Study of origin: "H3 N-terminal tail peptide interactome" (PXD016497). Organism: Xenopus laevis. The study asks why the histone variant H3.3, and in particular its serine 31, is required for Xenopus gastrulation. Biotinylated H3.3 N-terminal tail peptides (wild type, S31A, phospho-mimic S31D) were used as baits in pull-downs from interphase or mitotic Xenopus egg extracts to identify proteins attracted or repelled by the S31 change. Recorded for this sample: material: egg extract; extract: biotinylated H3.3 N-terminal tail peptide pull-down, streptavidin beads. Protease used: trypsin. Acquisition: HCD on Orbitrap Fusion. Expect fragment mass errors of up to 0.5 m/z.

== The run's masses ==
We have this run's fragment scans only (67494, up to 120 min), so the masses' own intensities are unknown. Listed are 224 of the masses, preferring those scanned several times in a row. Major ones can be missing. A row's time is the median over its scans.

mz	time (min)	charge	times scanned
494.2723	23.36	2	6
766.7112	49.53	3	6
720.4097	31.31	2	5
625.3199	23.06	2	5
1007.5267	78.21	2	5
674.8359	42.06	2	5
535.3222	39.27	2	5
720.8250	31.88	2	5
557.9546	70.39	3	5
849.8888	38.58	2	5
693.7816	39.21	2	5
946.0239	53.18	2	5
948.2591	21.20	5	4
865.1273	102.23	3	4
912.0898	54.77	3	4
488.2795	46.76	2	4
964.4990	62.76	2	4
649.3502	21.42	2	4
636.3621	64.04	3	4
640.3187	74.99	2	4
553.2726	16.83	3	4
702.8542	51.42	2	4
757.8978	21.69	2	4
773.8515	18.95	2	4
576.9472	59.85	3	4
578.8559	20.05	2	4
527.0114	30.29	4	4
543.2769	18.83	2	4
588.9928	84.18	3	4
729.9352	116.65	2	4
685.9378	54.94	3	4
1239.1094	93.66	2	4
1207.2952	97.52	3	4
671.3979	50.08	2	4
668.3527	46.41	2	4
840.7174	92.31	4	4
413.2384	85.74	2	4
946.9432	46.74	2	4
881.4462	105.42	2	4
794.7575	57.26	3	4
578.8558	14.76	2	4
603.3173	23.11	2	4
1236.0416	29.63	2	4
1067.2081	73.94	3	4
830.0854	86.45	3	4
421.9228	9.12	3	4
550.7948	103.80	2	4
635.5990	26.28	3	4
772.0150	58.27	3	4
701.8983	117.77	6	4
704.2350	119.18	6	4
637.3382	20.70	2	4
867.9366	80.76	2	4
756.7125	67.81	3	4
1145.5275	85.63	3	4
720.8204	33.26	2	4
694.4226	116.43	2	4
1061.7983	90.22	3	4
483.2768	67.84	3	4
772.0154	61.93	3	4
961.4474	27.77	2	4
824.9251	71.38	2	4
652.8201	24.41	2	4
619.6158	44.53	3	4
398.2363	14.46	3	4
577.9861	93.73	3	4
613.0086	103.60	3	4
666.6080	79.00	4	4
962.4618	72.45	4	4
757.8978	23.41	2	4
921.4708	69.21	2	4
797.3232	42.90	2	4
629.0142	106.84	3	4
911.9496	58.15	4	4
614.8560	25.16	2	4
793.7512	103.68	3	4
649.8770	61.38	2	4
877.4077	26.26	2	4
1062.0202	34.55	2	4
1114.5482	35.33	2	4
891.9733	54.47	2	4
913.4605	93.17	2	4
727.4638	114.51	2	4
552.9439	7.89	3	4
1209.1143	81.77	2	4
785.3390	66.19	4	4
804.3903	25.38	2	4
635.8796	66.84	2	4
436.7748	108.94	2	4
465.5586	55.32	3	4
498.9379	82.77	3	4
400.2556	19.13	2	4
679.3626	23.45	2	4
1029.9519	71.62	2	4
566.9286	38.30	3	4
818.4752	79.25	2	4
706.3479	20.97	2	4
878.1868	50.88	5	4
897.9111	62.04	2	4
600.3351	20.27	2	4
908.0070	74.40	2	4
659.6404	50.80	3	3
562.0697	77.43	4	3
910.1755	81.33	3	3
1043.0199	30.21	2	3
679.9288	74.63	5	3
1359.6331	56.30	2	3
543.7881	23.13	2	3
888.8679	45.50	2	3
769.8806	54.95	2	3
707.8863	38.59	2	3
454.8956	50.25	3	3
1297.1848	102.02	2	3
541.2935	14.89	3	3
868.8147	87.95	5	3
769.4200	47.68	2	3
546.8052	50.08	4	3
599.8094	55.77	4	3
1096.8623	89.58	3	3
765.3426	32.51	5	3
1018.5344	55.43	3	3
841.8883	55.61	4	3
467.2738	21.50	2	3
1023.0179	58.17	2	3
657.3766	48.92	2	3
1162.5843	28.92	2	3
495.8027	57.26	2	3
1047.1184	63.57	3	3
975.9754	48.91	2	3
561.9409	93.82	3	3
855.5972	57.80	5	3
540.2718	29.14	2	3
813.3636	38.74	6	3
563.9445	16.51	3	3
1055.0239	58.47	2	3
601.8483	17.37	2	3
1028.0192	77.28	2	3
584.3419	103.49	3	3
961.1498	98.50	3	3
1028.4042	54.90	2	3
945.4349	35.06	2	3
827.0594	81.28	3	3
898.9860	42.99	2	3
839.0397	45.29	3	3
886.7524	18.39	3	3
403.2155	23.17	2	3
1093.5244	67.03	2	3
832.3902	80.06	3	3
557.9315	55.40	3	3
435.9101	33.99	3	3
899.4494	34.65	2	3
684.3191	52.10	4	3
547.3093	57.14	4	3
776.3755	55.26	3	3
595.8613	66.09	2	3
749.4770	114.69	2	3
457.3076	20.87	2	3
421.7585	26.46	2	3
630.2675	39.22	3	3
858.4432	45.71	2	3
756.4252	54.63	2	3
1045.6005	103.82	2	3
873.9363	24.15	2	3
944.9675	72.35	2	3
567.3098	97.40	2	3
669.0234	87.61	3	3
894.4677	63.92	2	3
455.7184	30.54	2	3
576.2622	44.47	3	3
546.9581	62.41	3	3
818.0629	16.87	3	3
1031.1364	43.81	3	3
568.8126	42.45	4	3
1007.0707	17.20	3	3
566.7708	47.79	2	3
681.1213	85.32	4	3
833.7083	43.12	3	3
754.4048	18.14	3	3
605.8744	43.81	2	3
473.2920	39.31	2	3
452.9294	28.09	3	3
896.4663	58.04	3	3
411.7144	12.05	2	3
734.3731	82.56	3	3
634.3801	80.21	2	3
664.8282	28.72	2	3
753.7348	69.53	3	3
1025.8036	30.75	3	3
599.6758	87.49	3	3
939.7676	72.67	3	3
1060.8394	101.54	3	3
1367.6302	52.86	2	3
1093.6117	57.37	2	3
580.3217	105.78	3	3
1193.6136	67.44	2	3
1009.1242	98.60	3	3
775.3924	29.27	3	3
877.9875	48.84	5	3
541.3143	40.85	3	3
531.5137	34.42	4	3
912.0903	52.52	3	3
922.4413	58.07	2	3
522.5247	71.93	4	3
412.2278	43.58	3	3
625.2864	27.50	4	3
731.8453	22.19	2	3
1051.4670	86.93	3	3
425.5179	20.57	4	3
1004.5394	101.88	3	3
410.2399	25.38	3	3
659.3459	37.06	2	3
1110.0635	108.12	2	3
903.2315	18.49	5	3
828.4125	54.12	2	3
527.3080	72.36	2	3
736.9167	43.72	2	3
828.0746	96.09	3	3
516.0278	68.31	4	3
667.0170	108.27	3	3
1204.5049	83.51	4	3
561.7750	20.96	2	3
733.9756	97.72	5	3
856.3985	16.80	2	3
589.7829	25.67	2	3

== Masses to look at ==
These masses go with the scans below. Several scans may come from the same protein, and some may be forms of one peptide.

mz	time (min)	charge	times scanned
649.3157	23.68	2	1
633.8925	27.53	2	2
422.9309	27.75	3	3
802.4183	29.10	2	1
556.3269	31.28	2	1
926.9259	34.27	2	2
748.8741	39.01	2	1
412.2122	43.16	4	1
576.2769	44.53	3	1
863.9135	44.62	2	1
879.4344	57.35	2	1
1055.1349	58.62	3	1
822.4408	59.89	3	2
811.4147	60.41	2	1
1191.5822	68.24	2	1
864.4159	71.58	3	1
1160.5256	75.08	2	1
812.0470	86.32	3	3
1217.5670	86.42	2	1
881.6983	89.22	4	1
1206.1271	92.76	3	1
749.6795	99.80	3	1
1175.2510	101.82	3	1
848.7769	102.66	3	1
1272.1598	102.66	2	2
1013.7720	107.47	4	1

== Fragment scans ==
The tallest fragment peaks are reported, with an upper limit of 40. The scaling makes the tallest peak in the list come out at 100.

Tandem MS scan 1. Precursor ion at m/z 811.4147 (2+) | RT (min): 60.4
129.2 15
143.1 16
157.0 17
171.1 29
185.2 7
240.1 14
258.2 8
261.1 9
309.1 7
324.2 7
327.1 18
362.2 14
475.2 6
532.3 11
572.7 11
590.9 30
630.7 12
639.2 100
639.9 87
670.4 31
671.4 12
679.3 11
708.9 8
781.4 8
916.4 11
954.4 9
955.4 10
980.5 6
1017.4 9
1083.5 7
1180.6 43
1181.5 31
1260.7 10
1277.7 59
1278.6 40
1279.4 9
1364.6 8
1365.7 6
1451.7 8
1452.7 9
Annotated peaks:
129.2  y1-H2O
143.1  a2
171.1  b2
240.1  b3-H2O
258.2  b3
261.1  y2
327.1  b4-H2O
362.2  y3
475.2  y4
532.3  y5
590.9  y10++
639.2  y11++
679.3  y6
954.4  y8
1083.5  y9
1180.6  y10
1181.5  y10 13C
1260.7  b12
1277.7  y11
1278.6  y11 13C
1364.6  y12
1365.7  y12 13C
1451.7  y13
1452.7  y13 13C
Proposed sequence: VASSPPEFQFGLTNK (99%)

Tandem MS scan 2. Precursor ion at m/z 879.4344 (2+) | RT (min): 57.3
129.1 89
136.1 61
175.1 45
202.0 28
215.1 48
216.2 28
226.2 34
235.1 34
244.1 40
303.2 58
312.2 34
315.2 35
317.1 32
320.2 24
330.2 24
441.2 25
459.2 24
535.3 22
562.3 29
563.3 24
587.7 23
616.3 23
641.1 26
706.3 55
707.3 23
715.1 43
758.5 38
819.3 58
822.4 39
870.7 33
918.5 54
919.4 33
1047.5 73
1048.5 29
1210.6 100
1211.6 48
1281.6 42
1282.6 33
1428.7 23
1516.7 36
Annotated peaks:
136.1  imm. Y
175.1  y1
215.1  a2
303.2  y2
330.2  b3
459.2  b4-H2O
641.1  y11++
706.3  y6
707.3  y6 13C
715.1  y12++
758.5  y13++
819.3  y7
870.7  precursor-H2O++
918.5  y8
919.4  y8 13C
1047.5  y9
1048.5  y9 13C
1210.6  y10
1211.6  y10 13C
1281.6  y11
1282.6  y11 13C
1428.7  y12
Proposed sequence: EISFAYEVLSNSDKR (90%)

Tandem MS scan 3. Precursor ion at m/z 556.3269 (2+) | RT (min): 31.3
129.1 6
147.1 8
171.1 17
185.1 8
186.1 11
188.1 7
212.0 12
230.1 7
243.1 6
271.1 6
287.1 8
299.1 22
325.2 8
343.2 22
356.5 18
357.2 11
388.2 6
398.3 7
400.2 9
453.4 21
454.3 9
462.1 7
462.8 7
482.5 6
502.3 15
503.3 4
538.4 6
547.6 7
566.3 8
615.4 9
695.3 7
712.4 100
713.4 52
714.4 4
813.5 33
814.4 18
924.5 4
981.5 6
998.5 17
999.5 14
Annotated peaks:
129.1  y1-H2O
147.1  y1
171.1  b2
243.1  y2-NH3
271.1  a3
299.1  b3
357.2  y6++
388.2  y3
398.3  y7-H2O++
400.2  b4
502.3  y4
503.3  y4 13C
615.4  y5
695.3  y6-NH3
712.4  y6
713.4  y6 13C
813.5  y7
814.4  y7 13C
924.5  y8-NH3
981.5  y9-NH3
998.5  y9
Proposed sequence: LGQTPLNQLK (99%)

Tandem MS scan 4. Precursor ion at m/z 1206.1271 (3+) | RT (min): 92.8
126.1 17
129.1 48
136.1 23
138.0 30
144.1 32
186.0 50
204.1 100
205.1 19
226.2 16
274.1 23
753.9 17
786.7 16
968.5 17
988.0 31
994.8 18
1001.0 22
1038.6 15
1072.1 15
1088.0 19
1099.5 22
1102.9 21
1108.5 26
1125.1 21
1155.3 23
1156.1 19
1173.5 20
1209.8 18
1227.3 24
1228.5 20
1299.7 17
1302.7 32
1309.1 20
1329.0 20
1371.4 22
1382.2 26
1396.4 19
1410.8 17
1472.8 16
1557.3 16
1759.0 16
Annotated peaks: -
Proposed sequence: none found

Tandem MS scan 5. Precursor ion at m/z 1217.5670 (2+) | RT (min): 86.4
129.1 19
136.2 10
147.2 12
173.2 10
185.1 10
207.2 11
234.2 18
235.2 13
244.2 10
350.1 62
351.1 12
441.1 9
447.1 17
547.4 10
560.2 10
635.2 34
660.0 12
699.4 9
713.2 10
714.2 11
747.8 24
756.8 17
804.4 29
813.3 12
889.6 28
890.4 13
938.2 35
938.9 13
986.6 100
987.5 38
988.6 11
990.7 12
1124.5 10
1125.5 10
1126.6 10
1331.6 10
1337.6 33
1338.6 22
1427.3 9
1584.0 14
Annotated peaks:
129.1  y1-H2O
136.2  imm. Y
147.2  y1
207.2  a2
234.2  y2
235.2  b2
350.1  b3
351.1  b3 13C
547.4  y5
560.2  b5
889.6  y15++
938.2  y16++
986.6  y17++
988.6  y8
1125.5  y9
1337.6  y11
1338.6  y11 13C
Proposed sequence: SFDIPPPPMDPDHDYYSIISK (99%)

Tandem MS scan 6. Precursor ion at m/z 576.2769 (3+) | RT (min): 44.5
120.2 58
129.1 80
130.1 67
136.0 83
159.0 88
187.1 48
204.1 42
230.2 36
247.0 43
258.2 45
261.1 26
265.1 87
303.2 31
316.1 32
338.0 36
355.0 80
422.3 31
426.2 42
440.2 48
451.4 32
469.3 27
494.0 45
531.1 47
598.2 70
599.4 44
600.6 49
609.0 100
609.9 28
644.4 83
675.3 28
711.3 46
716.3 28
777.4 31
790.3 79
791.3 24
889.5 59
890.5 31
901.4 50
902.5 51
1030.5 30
Annotated peaks:
120.2  imm. F
129.1  y1-H2O
136.0  imm. Y
159.0  imm. W
204.1  y2
265.1  a2
303.2  y3
440.2  y4 or b3
451.4  y8++
609.0  y10++
644.4  y11++ or b10++
901.4  y8
1030.5  y9
Proposed sequence: EYFAWEGEFKHVGK (99%)

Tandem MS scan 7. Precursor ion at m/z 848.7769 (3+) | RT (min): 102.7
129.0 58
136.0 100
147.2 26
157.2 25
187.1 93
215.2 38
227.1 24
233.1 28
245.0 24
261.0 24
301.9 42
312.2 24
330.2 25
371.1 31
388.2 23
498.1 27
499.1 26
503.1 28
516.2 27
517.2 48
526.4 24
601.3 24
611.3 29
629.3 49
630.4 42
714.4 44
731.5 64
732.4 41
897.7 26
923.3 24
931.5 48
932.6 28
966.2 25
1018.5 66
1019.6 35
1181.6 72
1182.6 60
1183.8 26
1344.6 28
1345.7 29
Annotated peaks:
129.0  y1-H2O
136.0  imm. Y
147.2  y1
187.1  a2
215.2  b2
312.2  b3-H2O
330.2  b3
388.2  y3
498.1  b5-H2O
516.2  b5
517.2  y4
601.3  a6
611.3  b6-H2O
629.3  b6
630.4  y5
731.5  y6
931.5  y8
932.6  y8 13C
1018.5  y9
1019.6  y9 13C
1181.6  y10
1182.6  y10 13C
1344.6  y11 or b13-H2O
Proposed sequence: TLDEGIPLTTASYYSSITLEQLK via the M+1 peak (99%)

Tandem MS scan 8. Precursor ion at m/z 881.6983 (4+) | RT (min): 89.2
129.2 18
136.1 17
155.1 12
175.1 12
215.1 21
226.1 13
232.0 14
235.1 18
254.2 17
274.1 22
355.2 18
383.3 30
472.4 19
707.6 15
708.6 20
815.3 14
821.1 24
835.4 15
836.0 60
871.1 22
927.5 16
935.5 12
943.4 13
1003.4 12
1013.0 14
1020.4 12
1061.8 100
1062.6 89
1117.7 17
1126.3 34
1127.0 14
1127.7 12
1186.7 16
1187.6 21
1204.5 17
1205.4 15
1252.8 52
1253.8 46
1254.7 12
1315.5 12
Annotated peaks:
175.1  y1
215.1  b2
815.3  y6
821.1  y13++ or b8
1003.4  b10-NH3
1013.0  y17++
1020.4  b10
1061.8  y18++
1126.3  y19++
1187.6  y9
1204.5  y21++
1252.8  y22++
1315.5  y10
Proposed sequence: ITFSGEADQAPGVEPGDIVLVLQEKDHEVFQR (90%)

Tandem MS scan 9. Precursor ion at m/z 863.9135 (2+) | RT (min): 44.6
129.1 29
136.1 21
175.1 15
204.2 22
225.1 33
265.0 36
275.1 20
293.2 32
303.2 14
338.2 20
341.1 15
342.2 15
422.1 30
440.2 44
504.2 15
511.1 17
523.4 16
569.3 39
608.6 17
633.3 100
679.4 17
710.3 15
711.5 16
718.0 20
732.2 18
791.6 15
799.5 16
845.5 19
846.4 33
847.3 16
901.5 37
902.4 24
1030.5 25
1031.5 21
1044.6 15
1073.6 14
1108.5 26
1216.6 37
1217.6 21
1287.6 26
Same neutral mass as scan 6, at another charge and at about the same time. Shared peaks include that scan's y2, y3, y8 and y9.
Annotated peaks:
129.1  y1-H2O
136.1  imm. Y
204.2  y2
265.0  a2
275.1  b2-H2O
293.2  b2
303.2  y3
422.1  b3-H2O
440.2  y4 or b3
511.1  b4
679.4  b5-H2O
718.0  y12++
799.5  y13++
901.5  y8
902.4  y8 13C
1030.5  y9
1216.6  y10
1217.6  y10 13C
1287.6  y11
Proposed sequence: EYFAWEGEFKHVGK (99%)

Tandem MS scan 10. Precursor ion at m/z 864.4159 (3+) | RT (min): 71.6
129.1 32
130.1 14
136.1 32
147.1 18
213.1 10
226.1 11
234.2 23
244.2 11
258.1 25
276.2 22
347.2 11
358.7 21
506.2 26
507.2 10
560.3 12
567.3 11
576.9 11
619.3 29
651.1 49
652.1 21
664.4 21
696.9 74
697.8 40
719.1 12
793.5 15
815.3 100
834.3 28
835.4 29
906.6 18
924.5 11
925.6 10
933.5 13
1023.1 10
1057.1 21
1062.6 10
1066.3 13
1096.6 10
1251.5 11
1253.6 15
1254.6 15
Annotated peaks:
129.1  a1 or y1-H2O
136.1  imm. Y
147.1  y1
226.1  b2-H2O
234.2  y2
244.2  b2
347.2  y3
358.7  b6++
506.2  b4
507.2  b4 13C
619.3  b5
1057.1  b18-H2O++
1066.3  b18++
1253.6  b11
1254.6  b11 13C
Proposed sequence: RSFDIPPPPMDPDHDYYSIISK via the M+1 peak (90%)

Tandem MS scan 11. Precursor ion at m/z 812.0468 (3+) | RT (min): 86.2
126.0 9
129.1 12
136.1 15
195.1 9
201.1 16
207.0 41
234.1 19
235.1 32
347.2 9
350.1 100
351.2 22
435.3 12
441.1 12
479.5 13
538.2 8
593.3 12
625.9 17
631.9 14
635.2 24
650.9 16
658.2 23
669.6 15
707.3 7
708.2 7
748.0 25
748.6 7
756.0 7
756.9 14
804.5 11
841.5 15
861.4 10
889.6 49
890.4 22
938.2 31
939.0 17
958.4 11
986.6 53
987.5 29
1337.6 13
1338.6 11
The same neutral mass as scan 5, in a different charge state and at about the same time. The peaks in common include that scan's b2, b3, y2, y11, y15++, y16++ and y17++.
Annotated peaks:
129.1  y1-H2O
136.1  imm. Y
207.0  a2
234.1  y2
235.1  b2
347.2  y3
350.1  b3
351.2  b3 13C
435.3  a4
593.3  y15+++
625.9  y16+++
658.2  y17+++
669.6  y11++
889.6  y15++
938.2  y16++
986.6  y17++
1337.6  y11
1338.6  y11 13C
Proposed sequence: SFDIPPPPMDPDHDYYSIISK (90%)

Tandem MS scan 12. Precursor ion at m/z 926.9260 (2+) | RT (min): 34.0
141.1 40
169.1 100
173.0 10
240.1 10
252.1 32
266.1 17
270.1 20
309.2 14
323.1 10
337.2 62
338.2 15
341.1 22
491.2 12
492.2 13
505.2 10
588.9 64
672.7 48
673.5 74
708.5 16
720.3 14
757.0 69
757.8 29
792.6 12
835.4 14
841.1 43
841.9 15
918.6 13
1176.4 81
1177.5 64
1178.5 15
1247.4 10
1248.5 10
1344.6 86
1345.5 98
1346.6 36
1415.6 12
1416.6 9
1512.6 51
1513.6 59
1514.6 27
Annotated peaks:
173.0  b2
252.1  b3-H2O
270.1  b3
323.1  b4-H2O
341.1  b4
491.2  b6-H2O
492.2  y4
588.9  y10++
672.7  y12++
708.5  y13++
720.3  y6
757.0  y14++
792.6  y15++
835.4  y7
841.1  y16++
1176.4  y10
1177.5  y10 13C
1247.4  y11
1344.6  y12
1415.6  y13
1416.6  y13 13C
1512.6  y14
1513.6  y14 13C
Proposed sequence: ATPAPAPAPEDDLDESEK (98%)

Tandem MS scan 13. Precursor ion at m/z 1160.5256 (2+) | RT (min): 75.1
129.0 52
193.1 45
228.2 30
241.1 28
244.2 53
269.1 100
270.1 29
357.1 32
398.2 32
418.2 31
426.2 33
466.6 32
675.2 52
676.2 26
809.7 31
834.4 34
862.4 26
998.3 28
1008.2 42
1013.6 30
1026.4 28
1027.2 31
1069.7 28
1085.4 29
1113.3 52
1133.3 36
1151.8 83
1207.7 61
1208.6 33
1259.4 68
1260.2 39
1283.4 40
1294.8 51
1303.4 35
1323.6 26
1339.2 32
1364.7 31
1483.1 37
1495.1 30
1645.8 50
Annotated peaks:
241.1  a2
269.1  b2
398.2  b3-H2O
418.2  y4
675.2  b6
676.2  b6 13C
834.4  y8
998.3  a9
1026.4  b9
1085.4  a10
1113.3  b10
1151.8  precursor-H2O++
1207.7  y11
1208.6  y11 13C
1294.8  y12
1645.8  y15
Proposed sequence: HMFSGDYGMSPYLSLTDGSVR (90%)

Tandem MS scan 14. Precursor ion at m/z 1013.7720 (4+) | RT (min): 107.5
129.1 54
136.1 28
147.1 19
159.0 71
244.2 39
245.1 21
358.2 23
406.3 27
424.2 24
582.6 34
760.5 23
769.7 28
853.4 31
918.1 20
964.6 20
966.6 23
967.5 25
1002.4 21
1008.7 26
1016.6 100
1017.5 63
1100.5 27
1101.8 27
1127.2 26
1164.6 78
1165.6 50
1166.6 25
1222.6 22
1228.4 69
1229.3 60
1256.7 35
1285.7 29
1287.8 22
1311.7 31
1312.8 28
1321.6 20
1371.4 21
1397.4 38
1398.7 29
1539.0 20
Annotated peaks:
129.1  y1-H2O
147.1  y1
159.0  imm. W
244.2  y2-NH3
853.4  y7
966.6  y8
1016.6  b18++
1100.5  y20-H2O++
1164.6  y10
1165.6  y10 13C
1228.4  b23++
1311.7  y11
1312.8  y11 13C
1321.6  b24++
Proposed sequence: LHQAQVIQWVGFSDSHVVPPASAWVFPTLGIM[Oxidation]QFNK via the M+1 peak (50%) or LHQAQ[Deamidated]VIQWVGFSDSHVVPPASAWVFPTLGIM[Oxidation]QFNK (15%) or LHQAQVIQ[Deamidated]WVGFSDSHVVPPASAWVFPTLGIM[Oxidation]QFNK (15%) or LHQ[Deamidated]AQVIQWVGFSDSHVVPPASAWVFPTLGIM[Oxidation]QFNK (10%) or none of these (10%)
The 1 Da shift has two readings: isotope or deamidation.

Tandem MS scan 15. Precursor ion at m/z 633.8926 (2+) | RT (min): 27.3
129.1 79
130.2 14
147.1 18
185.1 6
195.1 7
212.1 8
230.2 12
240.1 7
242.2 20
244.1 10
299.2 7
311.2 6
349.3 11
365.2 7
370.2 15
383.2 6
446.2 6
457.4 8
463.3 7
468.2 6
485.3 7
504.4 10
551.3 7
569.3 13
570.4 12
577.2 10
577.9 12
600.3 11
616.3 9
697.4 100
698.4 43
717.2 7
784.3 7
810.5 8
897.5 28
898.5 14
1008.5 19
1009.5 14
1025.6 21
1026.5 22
Annotated peaks:
129.1  y1-H2O
147.1  y1
242.2  b2
349.3  y7++
370.2  b3
446.2  y4
457.4  b4
485.3  y5-H2O
504.4  y10-H2O++
570.4  b5
600.3  y6
697.4  y7
698.4  y7 13C
810.5  y8
897.5  y9
898.5  y9 13C
1025.6  y10
Proposed sequence: LKQSLPPGLSVK (99%)

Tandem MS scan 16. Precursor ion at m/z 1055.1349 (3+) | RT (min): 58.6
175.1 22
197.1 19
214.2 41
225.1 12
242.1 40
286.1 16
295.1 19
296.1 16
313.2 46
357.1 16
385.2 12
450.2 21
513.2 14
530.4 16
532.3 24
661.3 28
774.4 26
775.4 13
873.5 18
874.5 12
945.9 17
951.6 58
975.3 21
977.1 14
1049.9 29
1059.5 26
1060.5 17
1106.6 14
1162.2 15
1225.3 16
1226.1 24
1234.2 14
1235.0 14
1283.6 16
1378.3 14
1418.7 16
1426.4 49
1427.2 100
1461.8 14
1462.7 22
Annotated peaks:
175.1  y1
214.2  a2
225.1  b2-NH3
242.1  b2
295.1  b3-H2O
313.2  b3
357.1  b7++
450.2  b5-NH3
530.4  y9++
661.3  y5
774.4  y6
775.4  y6 13C
873.5  y7
874.5  y7 13C
1059.5  y9
1060.5  y9 13C
1162.2  y21++
1226.1  y22++
1426.4  y26++
1461.8  y27++
1462.7  y13
Proposed sequence: QLAPGM[Oxidation]VQQMQSVCSD[Dehydrated]CNGEGEVINEKDR (15%) or QLAPGMVQQM[Oxidation]QSVCSD[Dehydrated]CNGEGEVINEKDR (10%) or QLAPGMVQQM[Oxidation]QS[Dehydrated]VCSDCNGEGEVINEKDR (5%) or QLAPGMVQQM[Oxidation]QSVCS[Dehydrated]DCNGEGEVINEKDR (5%) or none of these (65%)
Positional isomers that this scan does not fully resolve.

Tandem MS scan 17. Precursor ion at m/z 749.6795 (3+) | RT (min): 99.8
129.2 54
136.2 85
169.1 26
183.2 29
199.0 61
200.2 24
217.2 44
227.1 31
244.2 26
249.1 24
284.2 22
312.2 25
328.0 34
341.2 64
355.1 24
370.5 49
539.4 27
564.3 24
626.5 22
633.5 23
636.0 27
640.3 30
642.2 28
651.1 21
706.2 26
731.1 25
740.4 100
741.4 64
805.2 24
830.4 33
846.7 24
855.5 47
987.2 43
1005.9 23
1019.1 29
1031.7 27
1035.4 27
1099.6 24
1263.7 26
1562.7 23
Annotated peaks:
136.2  imm. Y
199.0  b2-H2O
217.2  b2
249.1  y4++
312.2  y2
328.0  b3-H2O
626.5  y5-NH3
740.4  y6
855.5  y7
1099.6  y9
Proposed sequence: DTEPQDPAMYLMDPFALHR (90%)

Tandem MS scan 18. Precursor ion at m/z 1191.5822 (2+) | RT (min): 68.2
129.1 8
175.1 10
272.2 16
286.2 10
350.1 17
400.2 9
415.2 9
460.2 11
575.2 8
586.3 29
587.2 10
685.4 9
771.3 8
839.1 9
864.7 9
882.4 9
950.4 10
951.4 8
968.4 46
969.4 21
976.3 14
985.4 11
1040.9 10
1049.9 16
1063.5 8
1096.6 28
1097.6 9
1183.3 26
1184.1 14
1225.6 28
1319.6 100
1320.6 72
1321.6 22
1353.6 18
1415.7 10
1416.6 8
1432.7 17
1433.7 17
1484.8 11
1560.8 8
Annotated peaks:
175.1  y1
350.1  b3
460.2  y4
575.2  y5
685.4  y6-H2O
950.4  b8
1063.5  b9
1183.3  precursor-NH3++
1319.6  y12
1320.6  y12 13C
1415.7  y13-NH3
1416.6  y13-NH3 13C
1432.7  y13
1433.7  y13 13C
1560.8  y14
Proposed sequence: YADLTEEQLPSCESLKDTIAR (90%)

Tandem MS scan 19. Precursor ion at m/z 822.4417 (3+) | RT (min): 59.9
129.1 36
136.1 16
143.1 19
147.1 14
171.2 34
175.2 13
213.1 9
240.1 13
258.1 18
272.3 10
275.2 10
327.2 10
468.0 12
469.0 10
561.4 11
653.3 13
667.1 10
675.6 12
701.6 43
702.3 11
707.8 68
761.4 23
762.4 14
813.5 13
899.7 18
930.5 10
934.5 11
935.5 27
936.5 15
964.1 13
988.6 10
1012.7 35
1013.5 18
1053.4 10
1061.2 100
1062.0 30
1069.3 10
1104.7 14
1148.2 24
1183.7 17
Compared with scan 1, the neutral mass is about 843.49 Da heavier. Shared peaks include that scan's b2 and b3. Shifted by that mass, divided by the ion's charge: scan 1's y2 to 1104.7 (y9 here), y10++ to 1012.7 (y17++ here), y11++ to 1061.2 (y18++ here).
Annotated peaks:
129.1  y1-H2O
143.1  a2
147.1  y1
171.2  b2
240.1  b3-H2O
258.1  b3
275.2  y2
327.2  b4-H2O
675.6  y17+++
707.8  y18+++
761.4  y6
762.4  y6 13C
899.7  y15++
964.1  y16++
1012.7  y17++
1061.2  y18++
1104.7  y9
1148.2  y20++
1183.7  y21++
Proposed sequence: VASSPPEFQFGLTNKTPEFLKK (99%)

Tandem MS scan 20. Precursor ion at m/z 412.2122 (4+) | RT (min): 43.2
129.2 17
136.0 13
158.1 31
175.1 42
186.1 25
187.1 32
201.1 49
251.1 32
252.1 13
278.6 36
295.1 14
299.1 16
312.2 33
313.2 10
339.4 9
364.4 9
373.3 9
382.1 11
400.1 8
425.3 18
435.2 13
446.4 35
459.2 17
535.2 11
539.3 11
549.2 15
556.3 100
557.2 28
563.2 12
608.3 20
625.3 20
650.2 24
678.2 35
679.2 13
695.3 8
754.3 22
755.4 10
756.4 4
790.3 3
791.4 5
Annotated peaks:
136.0  imm. Y
158.1  y1-NH3
175.1  y1
251.1  a2
278.6  y4++
295.1  y2-NH3
312.2  y2
435.2  b3
459.2  y3
539.3  y4-NH3
549.2  b4
556.3  y4
557.2  y4 13C
650.2  a5
678.2  b5
679.2  b5 13C
791.4  b6
Proposed sequence: DYRNEINAIPFHR via the M+1 peak (99%)

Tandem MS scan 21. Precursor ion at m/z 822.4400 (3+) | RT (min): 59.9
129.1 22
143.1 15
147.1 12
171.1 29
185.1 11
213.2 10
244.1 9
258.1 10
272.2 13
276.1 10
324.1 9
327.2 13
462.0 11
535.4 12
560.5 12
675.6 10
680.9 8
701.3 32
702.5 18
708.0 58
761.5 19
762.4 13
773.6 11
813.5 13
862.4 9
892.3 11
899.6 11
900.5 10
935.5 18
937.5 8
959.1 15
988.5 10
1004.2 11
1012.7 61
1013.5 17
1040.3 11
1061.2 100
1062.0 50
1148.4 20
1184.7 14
The same precursor as scan 19 and at about the same time. Shared peaks include scan 19's y1, y6, y15++, y17++, y17+++, y18++, y18+++ and y20++.
Annotated peaks:
129.1  y1-H2O
143.1  a2
147.1  y1
171.1  b2
258.1  b3
327.2  b4-H2O
535.4  y4
675.6  y17+++
708.0  y18+++
761.5  y6
862.4  y7
899.6  y15++
1012.7  y17++
1061.2  y18++
1148.4  y20++
Proposed sequence: VASSPPEFQFGLTNKTPEFLKK (90%)

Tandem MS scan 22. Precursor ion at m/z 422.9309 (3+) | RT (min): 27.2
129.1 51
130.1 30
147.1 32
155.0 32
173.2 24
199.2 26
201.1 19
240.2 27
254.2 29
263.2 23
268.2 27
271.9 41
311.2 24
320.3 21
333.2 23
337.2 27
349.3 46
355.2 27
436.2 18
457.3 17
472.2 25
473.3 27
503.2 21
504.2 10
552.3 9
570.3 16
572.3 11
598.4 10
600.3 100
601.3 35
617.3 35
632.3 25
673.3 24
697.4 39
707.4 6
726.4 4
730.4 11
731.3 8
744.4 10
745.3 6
The same neutral mass as scan 15, in a different charge state and at about the same time. The peaks in common include scan 15's b4, b5, y1, y6, y7 and y7++.
Annotated peaks:
129.1  y1-H2O
147.1  y1
333.2  y3
349.3  y7++
457.3  b4
503.2  y5
570.3  b5
600.3  y6
601.3  y6 13C
697.4  y7
Proposed sequence: LKQSLPPGLSVK (99%)

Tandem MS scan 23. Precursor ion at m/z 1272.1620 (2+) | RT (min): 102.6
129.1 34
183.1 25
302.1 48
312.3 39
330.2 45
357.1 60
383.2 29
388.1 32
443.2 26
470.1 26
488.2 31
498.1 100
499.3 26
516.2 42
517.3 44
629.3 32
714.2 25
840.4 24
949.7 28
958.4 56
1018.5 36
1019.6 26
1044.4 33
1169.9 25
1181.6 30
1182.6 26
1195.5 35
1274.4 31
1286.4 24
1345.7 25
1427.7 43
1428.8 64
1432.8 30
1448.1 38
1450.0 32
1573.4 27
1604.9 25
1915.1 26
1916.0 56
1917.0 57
Annotated peaks:
129.1  y1-H2O
302.1  a3
330.2  b3
388.1  y3
488.2  a5
498.1  b5-H2O
516.2  b5
517.3  y4
629.3  b6
958.4  y17++
1018.5  y9
1019.6  y9 13C
1181.6  y10
1182.6  y10 13C
1345.7  b13-NH3
1915.1  y17
Proposed sequence: TLDEGIPLTTASYYSSITLEQLK (90%)

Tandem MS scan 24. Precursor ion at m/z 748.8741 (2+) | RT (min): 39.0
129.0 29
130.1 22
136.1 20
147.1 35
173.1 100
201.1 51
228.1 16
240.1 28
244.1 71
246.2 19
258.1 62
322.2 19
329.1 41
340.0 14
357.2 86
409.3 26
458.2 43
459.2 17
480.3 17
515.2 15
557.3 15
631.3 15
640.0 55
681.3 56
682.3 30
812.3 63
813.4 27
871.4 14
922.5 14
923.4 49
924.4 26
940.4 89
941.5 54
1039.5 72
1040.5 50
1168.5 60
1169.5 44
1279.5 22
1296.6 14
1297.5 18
Annotated peaks:
129.0  y1-H2O
136.1  imm. Y
147.1  y1
173.1  a2
201.1  b2
228.1  y2-H2O
246.2  y2
329.1  b3
409.3  y3
458.2  b4
459.2  b4 13C
480.3  y4
557.3  b5
681.3  y6
682.3  y6 13C
812.3  y7
813.4  y7 13C
922.5  y8-H2O
923.4  y8-NH3
924.4  y8-NH3 13C
940.4  y8
941.5  y8 13C
1039.5  y9
1040.5  y9 13C
1168.5  y10
1169.5  y10 13C
1279.5  y11-NH3
1296.6  y11
Proposed sequence: SLQEVQMSNAYVK (99%)

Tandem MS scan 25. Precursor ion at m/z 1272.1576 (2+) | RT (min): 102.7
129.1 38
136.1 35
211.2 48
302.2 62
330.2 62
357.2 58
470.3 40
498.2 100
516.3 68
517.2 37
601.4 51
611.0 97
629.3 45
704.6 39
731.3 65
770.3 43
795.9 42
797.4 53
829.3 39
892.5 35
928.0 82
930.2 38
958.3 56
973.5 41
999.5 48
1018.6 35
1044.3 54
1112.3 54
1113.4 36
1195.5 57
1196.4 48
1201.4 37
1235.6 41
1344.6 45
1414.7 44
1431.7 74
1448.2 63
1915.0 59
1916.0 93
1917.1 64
The same precursor as scan 23 and at about the same time. Recurring here: scan 23's b3, b5, b6, y9, y17 and y17++.
Annotated peaks:
129.1  y1-H2O
136.1  imm. Y
302.2  a3
330.2  b3
498.2  b5-H2O
516.3  b5
629.3  b6
731.3  y6
958.3  y17++
1018.6  y9
1344.6  y11
1431.7  y12
1915.0  y17
Proposed sequence: TLDEGIPLTTASYYSSITLEQLK (90%)

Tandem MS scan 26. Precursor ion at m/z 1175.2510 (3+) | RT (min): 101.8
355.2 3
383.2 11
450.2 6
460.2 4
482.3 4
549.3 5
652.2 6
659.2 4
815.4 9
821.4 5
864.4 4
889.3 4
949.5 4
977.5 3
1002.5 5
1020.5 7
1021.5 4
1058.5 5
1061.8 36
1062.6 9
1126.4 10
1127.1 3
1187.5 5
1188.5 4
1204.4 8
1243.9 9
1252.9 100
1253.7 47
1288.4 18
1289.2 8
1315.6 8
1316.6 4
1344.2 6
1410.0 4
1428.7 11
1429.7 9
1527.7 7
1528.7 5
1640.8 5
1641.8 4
Annotated peaks:
450.2  y3
549.3  y4
815.4  y6
821.4  b8
949.5  b9
1002.5  b10-H2O
1020.5  b10
1021.5  b10 13C
1058.5  y8
1061.8  y18++
1126.4  y19++
1187.5  y9
1188.5  y9 13C
1204.4  y21++
1243.9  y22-H2O++
1252.9  y22++
1288.4  y23++
1315.6  y10
1316.6  y10 13C
1428.7  y11
1429.7  y11 13C
1527.7  y12
1640.8  y13
1641.8  y13 13C
Proposed sequence: ITFSGEADQAPGVEPGDIVLVLQEQDHEVFQR (99%)

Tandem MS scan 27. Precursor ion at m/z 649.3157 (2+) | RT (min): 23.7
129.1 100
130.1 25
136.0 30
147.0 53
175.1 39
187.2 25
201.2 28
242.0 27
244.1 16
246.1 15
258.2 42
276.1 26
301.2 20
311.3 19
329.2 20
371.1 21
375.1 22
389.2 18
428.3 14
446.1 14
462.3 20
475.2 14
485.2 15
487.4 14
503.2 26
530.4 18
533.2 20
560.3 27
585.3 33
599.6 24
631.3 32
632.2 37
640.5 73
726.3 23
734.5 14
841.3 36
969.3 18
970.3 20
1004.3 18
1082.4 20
Annotated peaks:
129.1  y1-H2O
136.0  imm. Y
147.0  y1
276.1  y2
301.2  a3
311.3  b3-H2O
329.2  b3
375.1  y3
462.3  y4
485.2  y8++
585.3  y10++
640.5  precursor-H2O++
726.3  y6
841.3  y7
969.3  y8
1004.3  b9-H2O
1082.4  y9
Proposed sequence: QSLQDTYSVEK (99%)

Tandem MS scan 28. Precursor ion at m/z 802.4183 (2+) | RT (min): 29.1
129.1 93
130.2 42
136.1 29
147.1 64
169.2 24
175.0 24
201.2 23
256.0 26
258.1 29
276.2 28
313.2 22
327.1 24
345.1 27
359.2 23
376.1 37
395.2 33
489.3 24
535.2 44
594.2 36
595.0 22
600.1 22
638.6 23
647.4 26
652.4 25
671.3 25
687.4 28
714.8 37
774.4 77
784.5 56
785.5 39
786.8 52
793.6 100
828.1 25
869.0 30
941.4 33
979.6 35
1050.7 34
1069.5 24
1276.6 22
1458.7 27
Annotated peaks:
129.1  y1-H2O
147.1  y1
258.1  y2-H2O
276.2  y2
359.2  y3-H2O
535.2  y5
600.1  b5
687.4  a6
793.6  precursor-H2O++
941.4  b8
1069.5  b9
Proposed sequence: SNIREDLIQASTEK (99%)

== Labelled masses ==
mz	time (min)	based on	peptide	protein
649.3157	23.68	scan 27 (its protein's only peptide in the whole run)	QSLQDTYSVEK	nudt9.L (rests on one peptide)
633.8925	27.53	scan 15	LKQSLPPGLSVK	rpl38.L
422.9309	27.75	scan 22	LKQSLPPGLSVK	rpl38.L
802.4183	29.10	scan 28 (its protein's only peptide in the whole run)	SNIREDLIQASTEK	carmil1.L (rests on one peptide)
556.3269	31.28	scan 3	LGQTPLNQLK	Tpd52 like 2b (A0A974H2I4)
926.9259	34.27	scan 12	ATPAPAPAPEDDLDESEK	eef1g-b
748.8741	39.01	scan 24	SLQEVQMSNAYVK	Tpd52 like 2b (A0A974H2I4)
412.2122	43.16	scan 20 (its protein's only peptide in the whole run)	DYRNEINAIPFHR via the M+1 peak	Queuosine 5'-phosphate N-glycosylase/hydrolase (A0A974BZI5) (rests on one peptide)
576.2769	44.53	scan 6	EYFAWEGEFKHVGK	eef1g-b
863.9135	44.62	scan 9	EYFAWEGEFKHVGK	eef1g-b
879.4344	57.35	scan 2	EISFAYEVLSNSDKR	dnaja2.L
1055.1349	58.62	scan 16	QLAPGM[Oxidation]VQQMQSVCSD[Dehydrated]CNGEGEVINEKDR (only a guess)	dnaja2.L, if the peptide is right
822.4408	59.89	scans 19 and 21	VASSPPEFQFGLTNKTPEFLKK	eef1g-b
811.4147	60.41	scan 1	VASSPPEFQFGLTNK	eef1g-b
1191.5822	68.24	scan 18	YADLTEEQLPSCESLKDTIAR	pgam1.L
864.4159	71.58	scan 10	RSFDIPPPPMDPDHDYYSIISK via the M+1 peak	pgam1.L
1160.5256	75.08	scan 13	HMFSGDYGMSPYLSLTDGSVR	mlf2.S
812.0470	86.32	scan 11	SFDIPPPPMDPDHDYYSIISK	pgam1.L
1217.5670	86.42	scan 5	SFDIPPPPMDPDHDYYSIISK	pgam1.L
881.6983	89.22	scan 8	ITFSGEADQAPGVEPGDIVLVLQEKDHEVFQR	a variant or close relative of dnaja2.L
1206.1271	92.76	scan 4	no label	-
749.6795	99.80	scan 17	DTEPQDPAMYLMDPFALHR	mlf2.S
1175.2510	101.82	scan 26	ITFSGEADQAPGVEPGDIVLVLQEQDHEVFQR	dnaja2.L
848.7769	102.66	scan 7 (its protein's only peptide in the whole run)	TLDEGIPLTTASYYSSITLEQLK via the M+1 peak	Queuosine 5'-phosphate N-glycosylase/hydrolase (A0A974BZI5) (rests on one peptide)
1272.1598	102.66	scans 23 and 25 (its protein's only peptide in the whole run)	TLDEGIPLTTASYYSSITLEQLK	Queuosine 5'-phosphate N-glycosylase/hydrolase (A0A974BZI5) (rests on one peptide)
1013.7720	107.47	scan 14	LHQAQVIQWVGFSDSHVVPPASAWVFPTLGIM[Oxidation]QFNK via the M+1 peak (uncertain)	eef1g-b

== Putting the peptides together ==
- Scans 1, 6, 9, 12, 14, 19 and 21: 5 peptides of Elongation factor 1-gamma-B (eef1g-b, Q91375). These scans cover residues 31-52, 91-126, 251-268 and 415-428 of its 437 residues.
- Scans 2, 8 and 26: 3 peptides of DnaJ homolog subfamily A member 2 (dnaja2.L, Q7ZWL4) or of its close relatives. Scan 16 may belong here too.
- Scans 3 and 24: 2 peptides of Tpd52 like 2b (XELAEV_18043622mg, A0A974H2I4). These scans cover residues 88-97 and 103-115 of its 224 residues.
- Scans 5, 10, 11 and 18: 3 peptides of Phosphoglycerate mutase (pgam1.L, Q6IRQ8). These scans cover residues 117-138 and 142-162 of its 254 residues.
- Scans 7, 20, 23 and 25: 2 peptides of Queuosine 5'-phosphate N-glycosylase/hydrolase (XELAEV_18044906mg, A0A974BZI5). These scans cover residues 109-131 and 323-335 of its 341 residues.
- Scans 13 and 17: 2 peptides of Uncharacterized protein LOC495425 isoform X1 (mlf2.S, A0A8J0T501). These scans cover residues 28-46 and 51-71 of its 264 residues.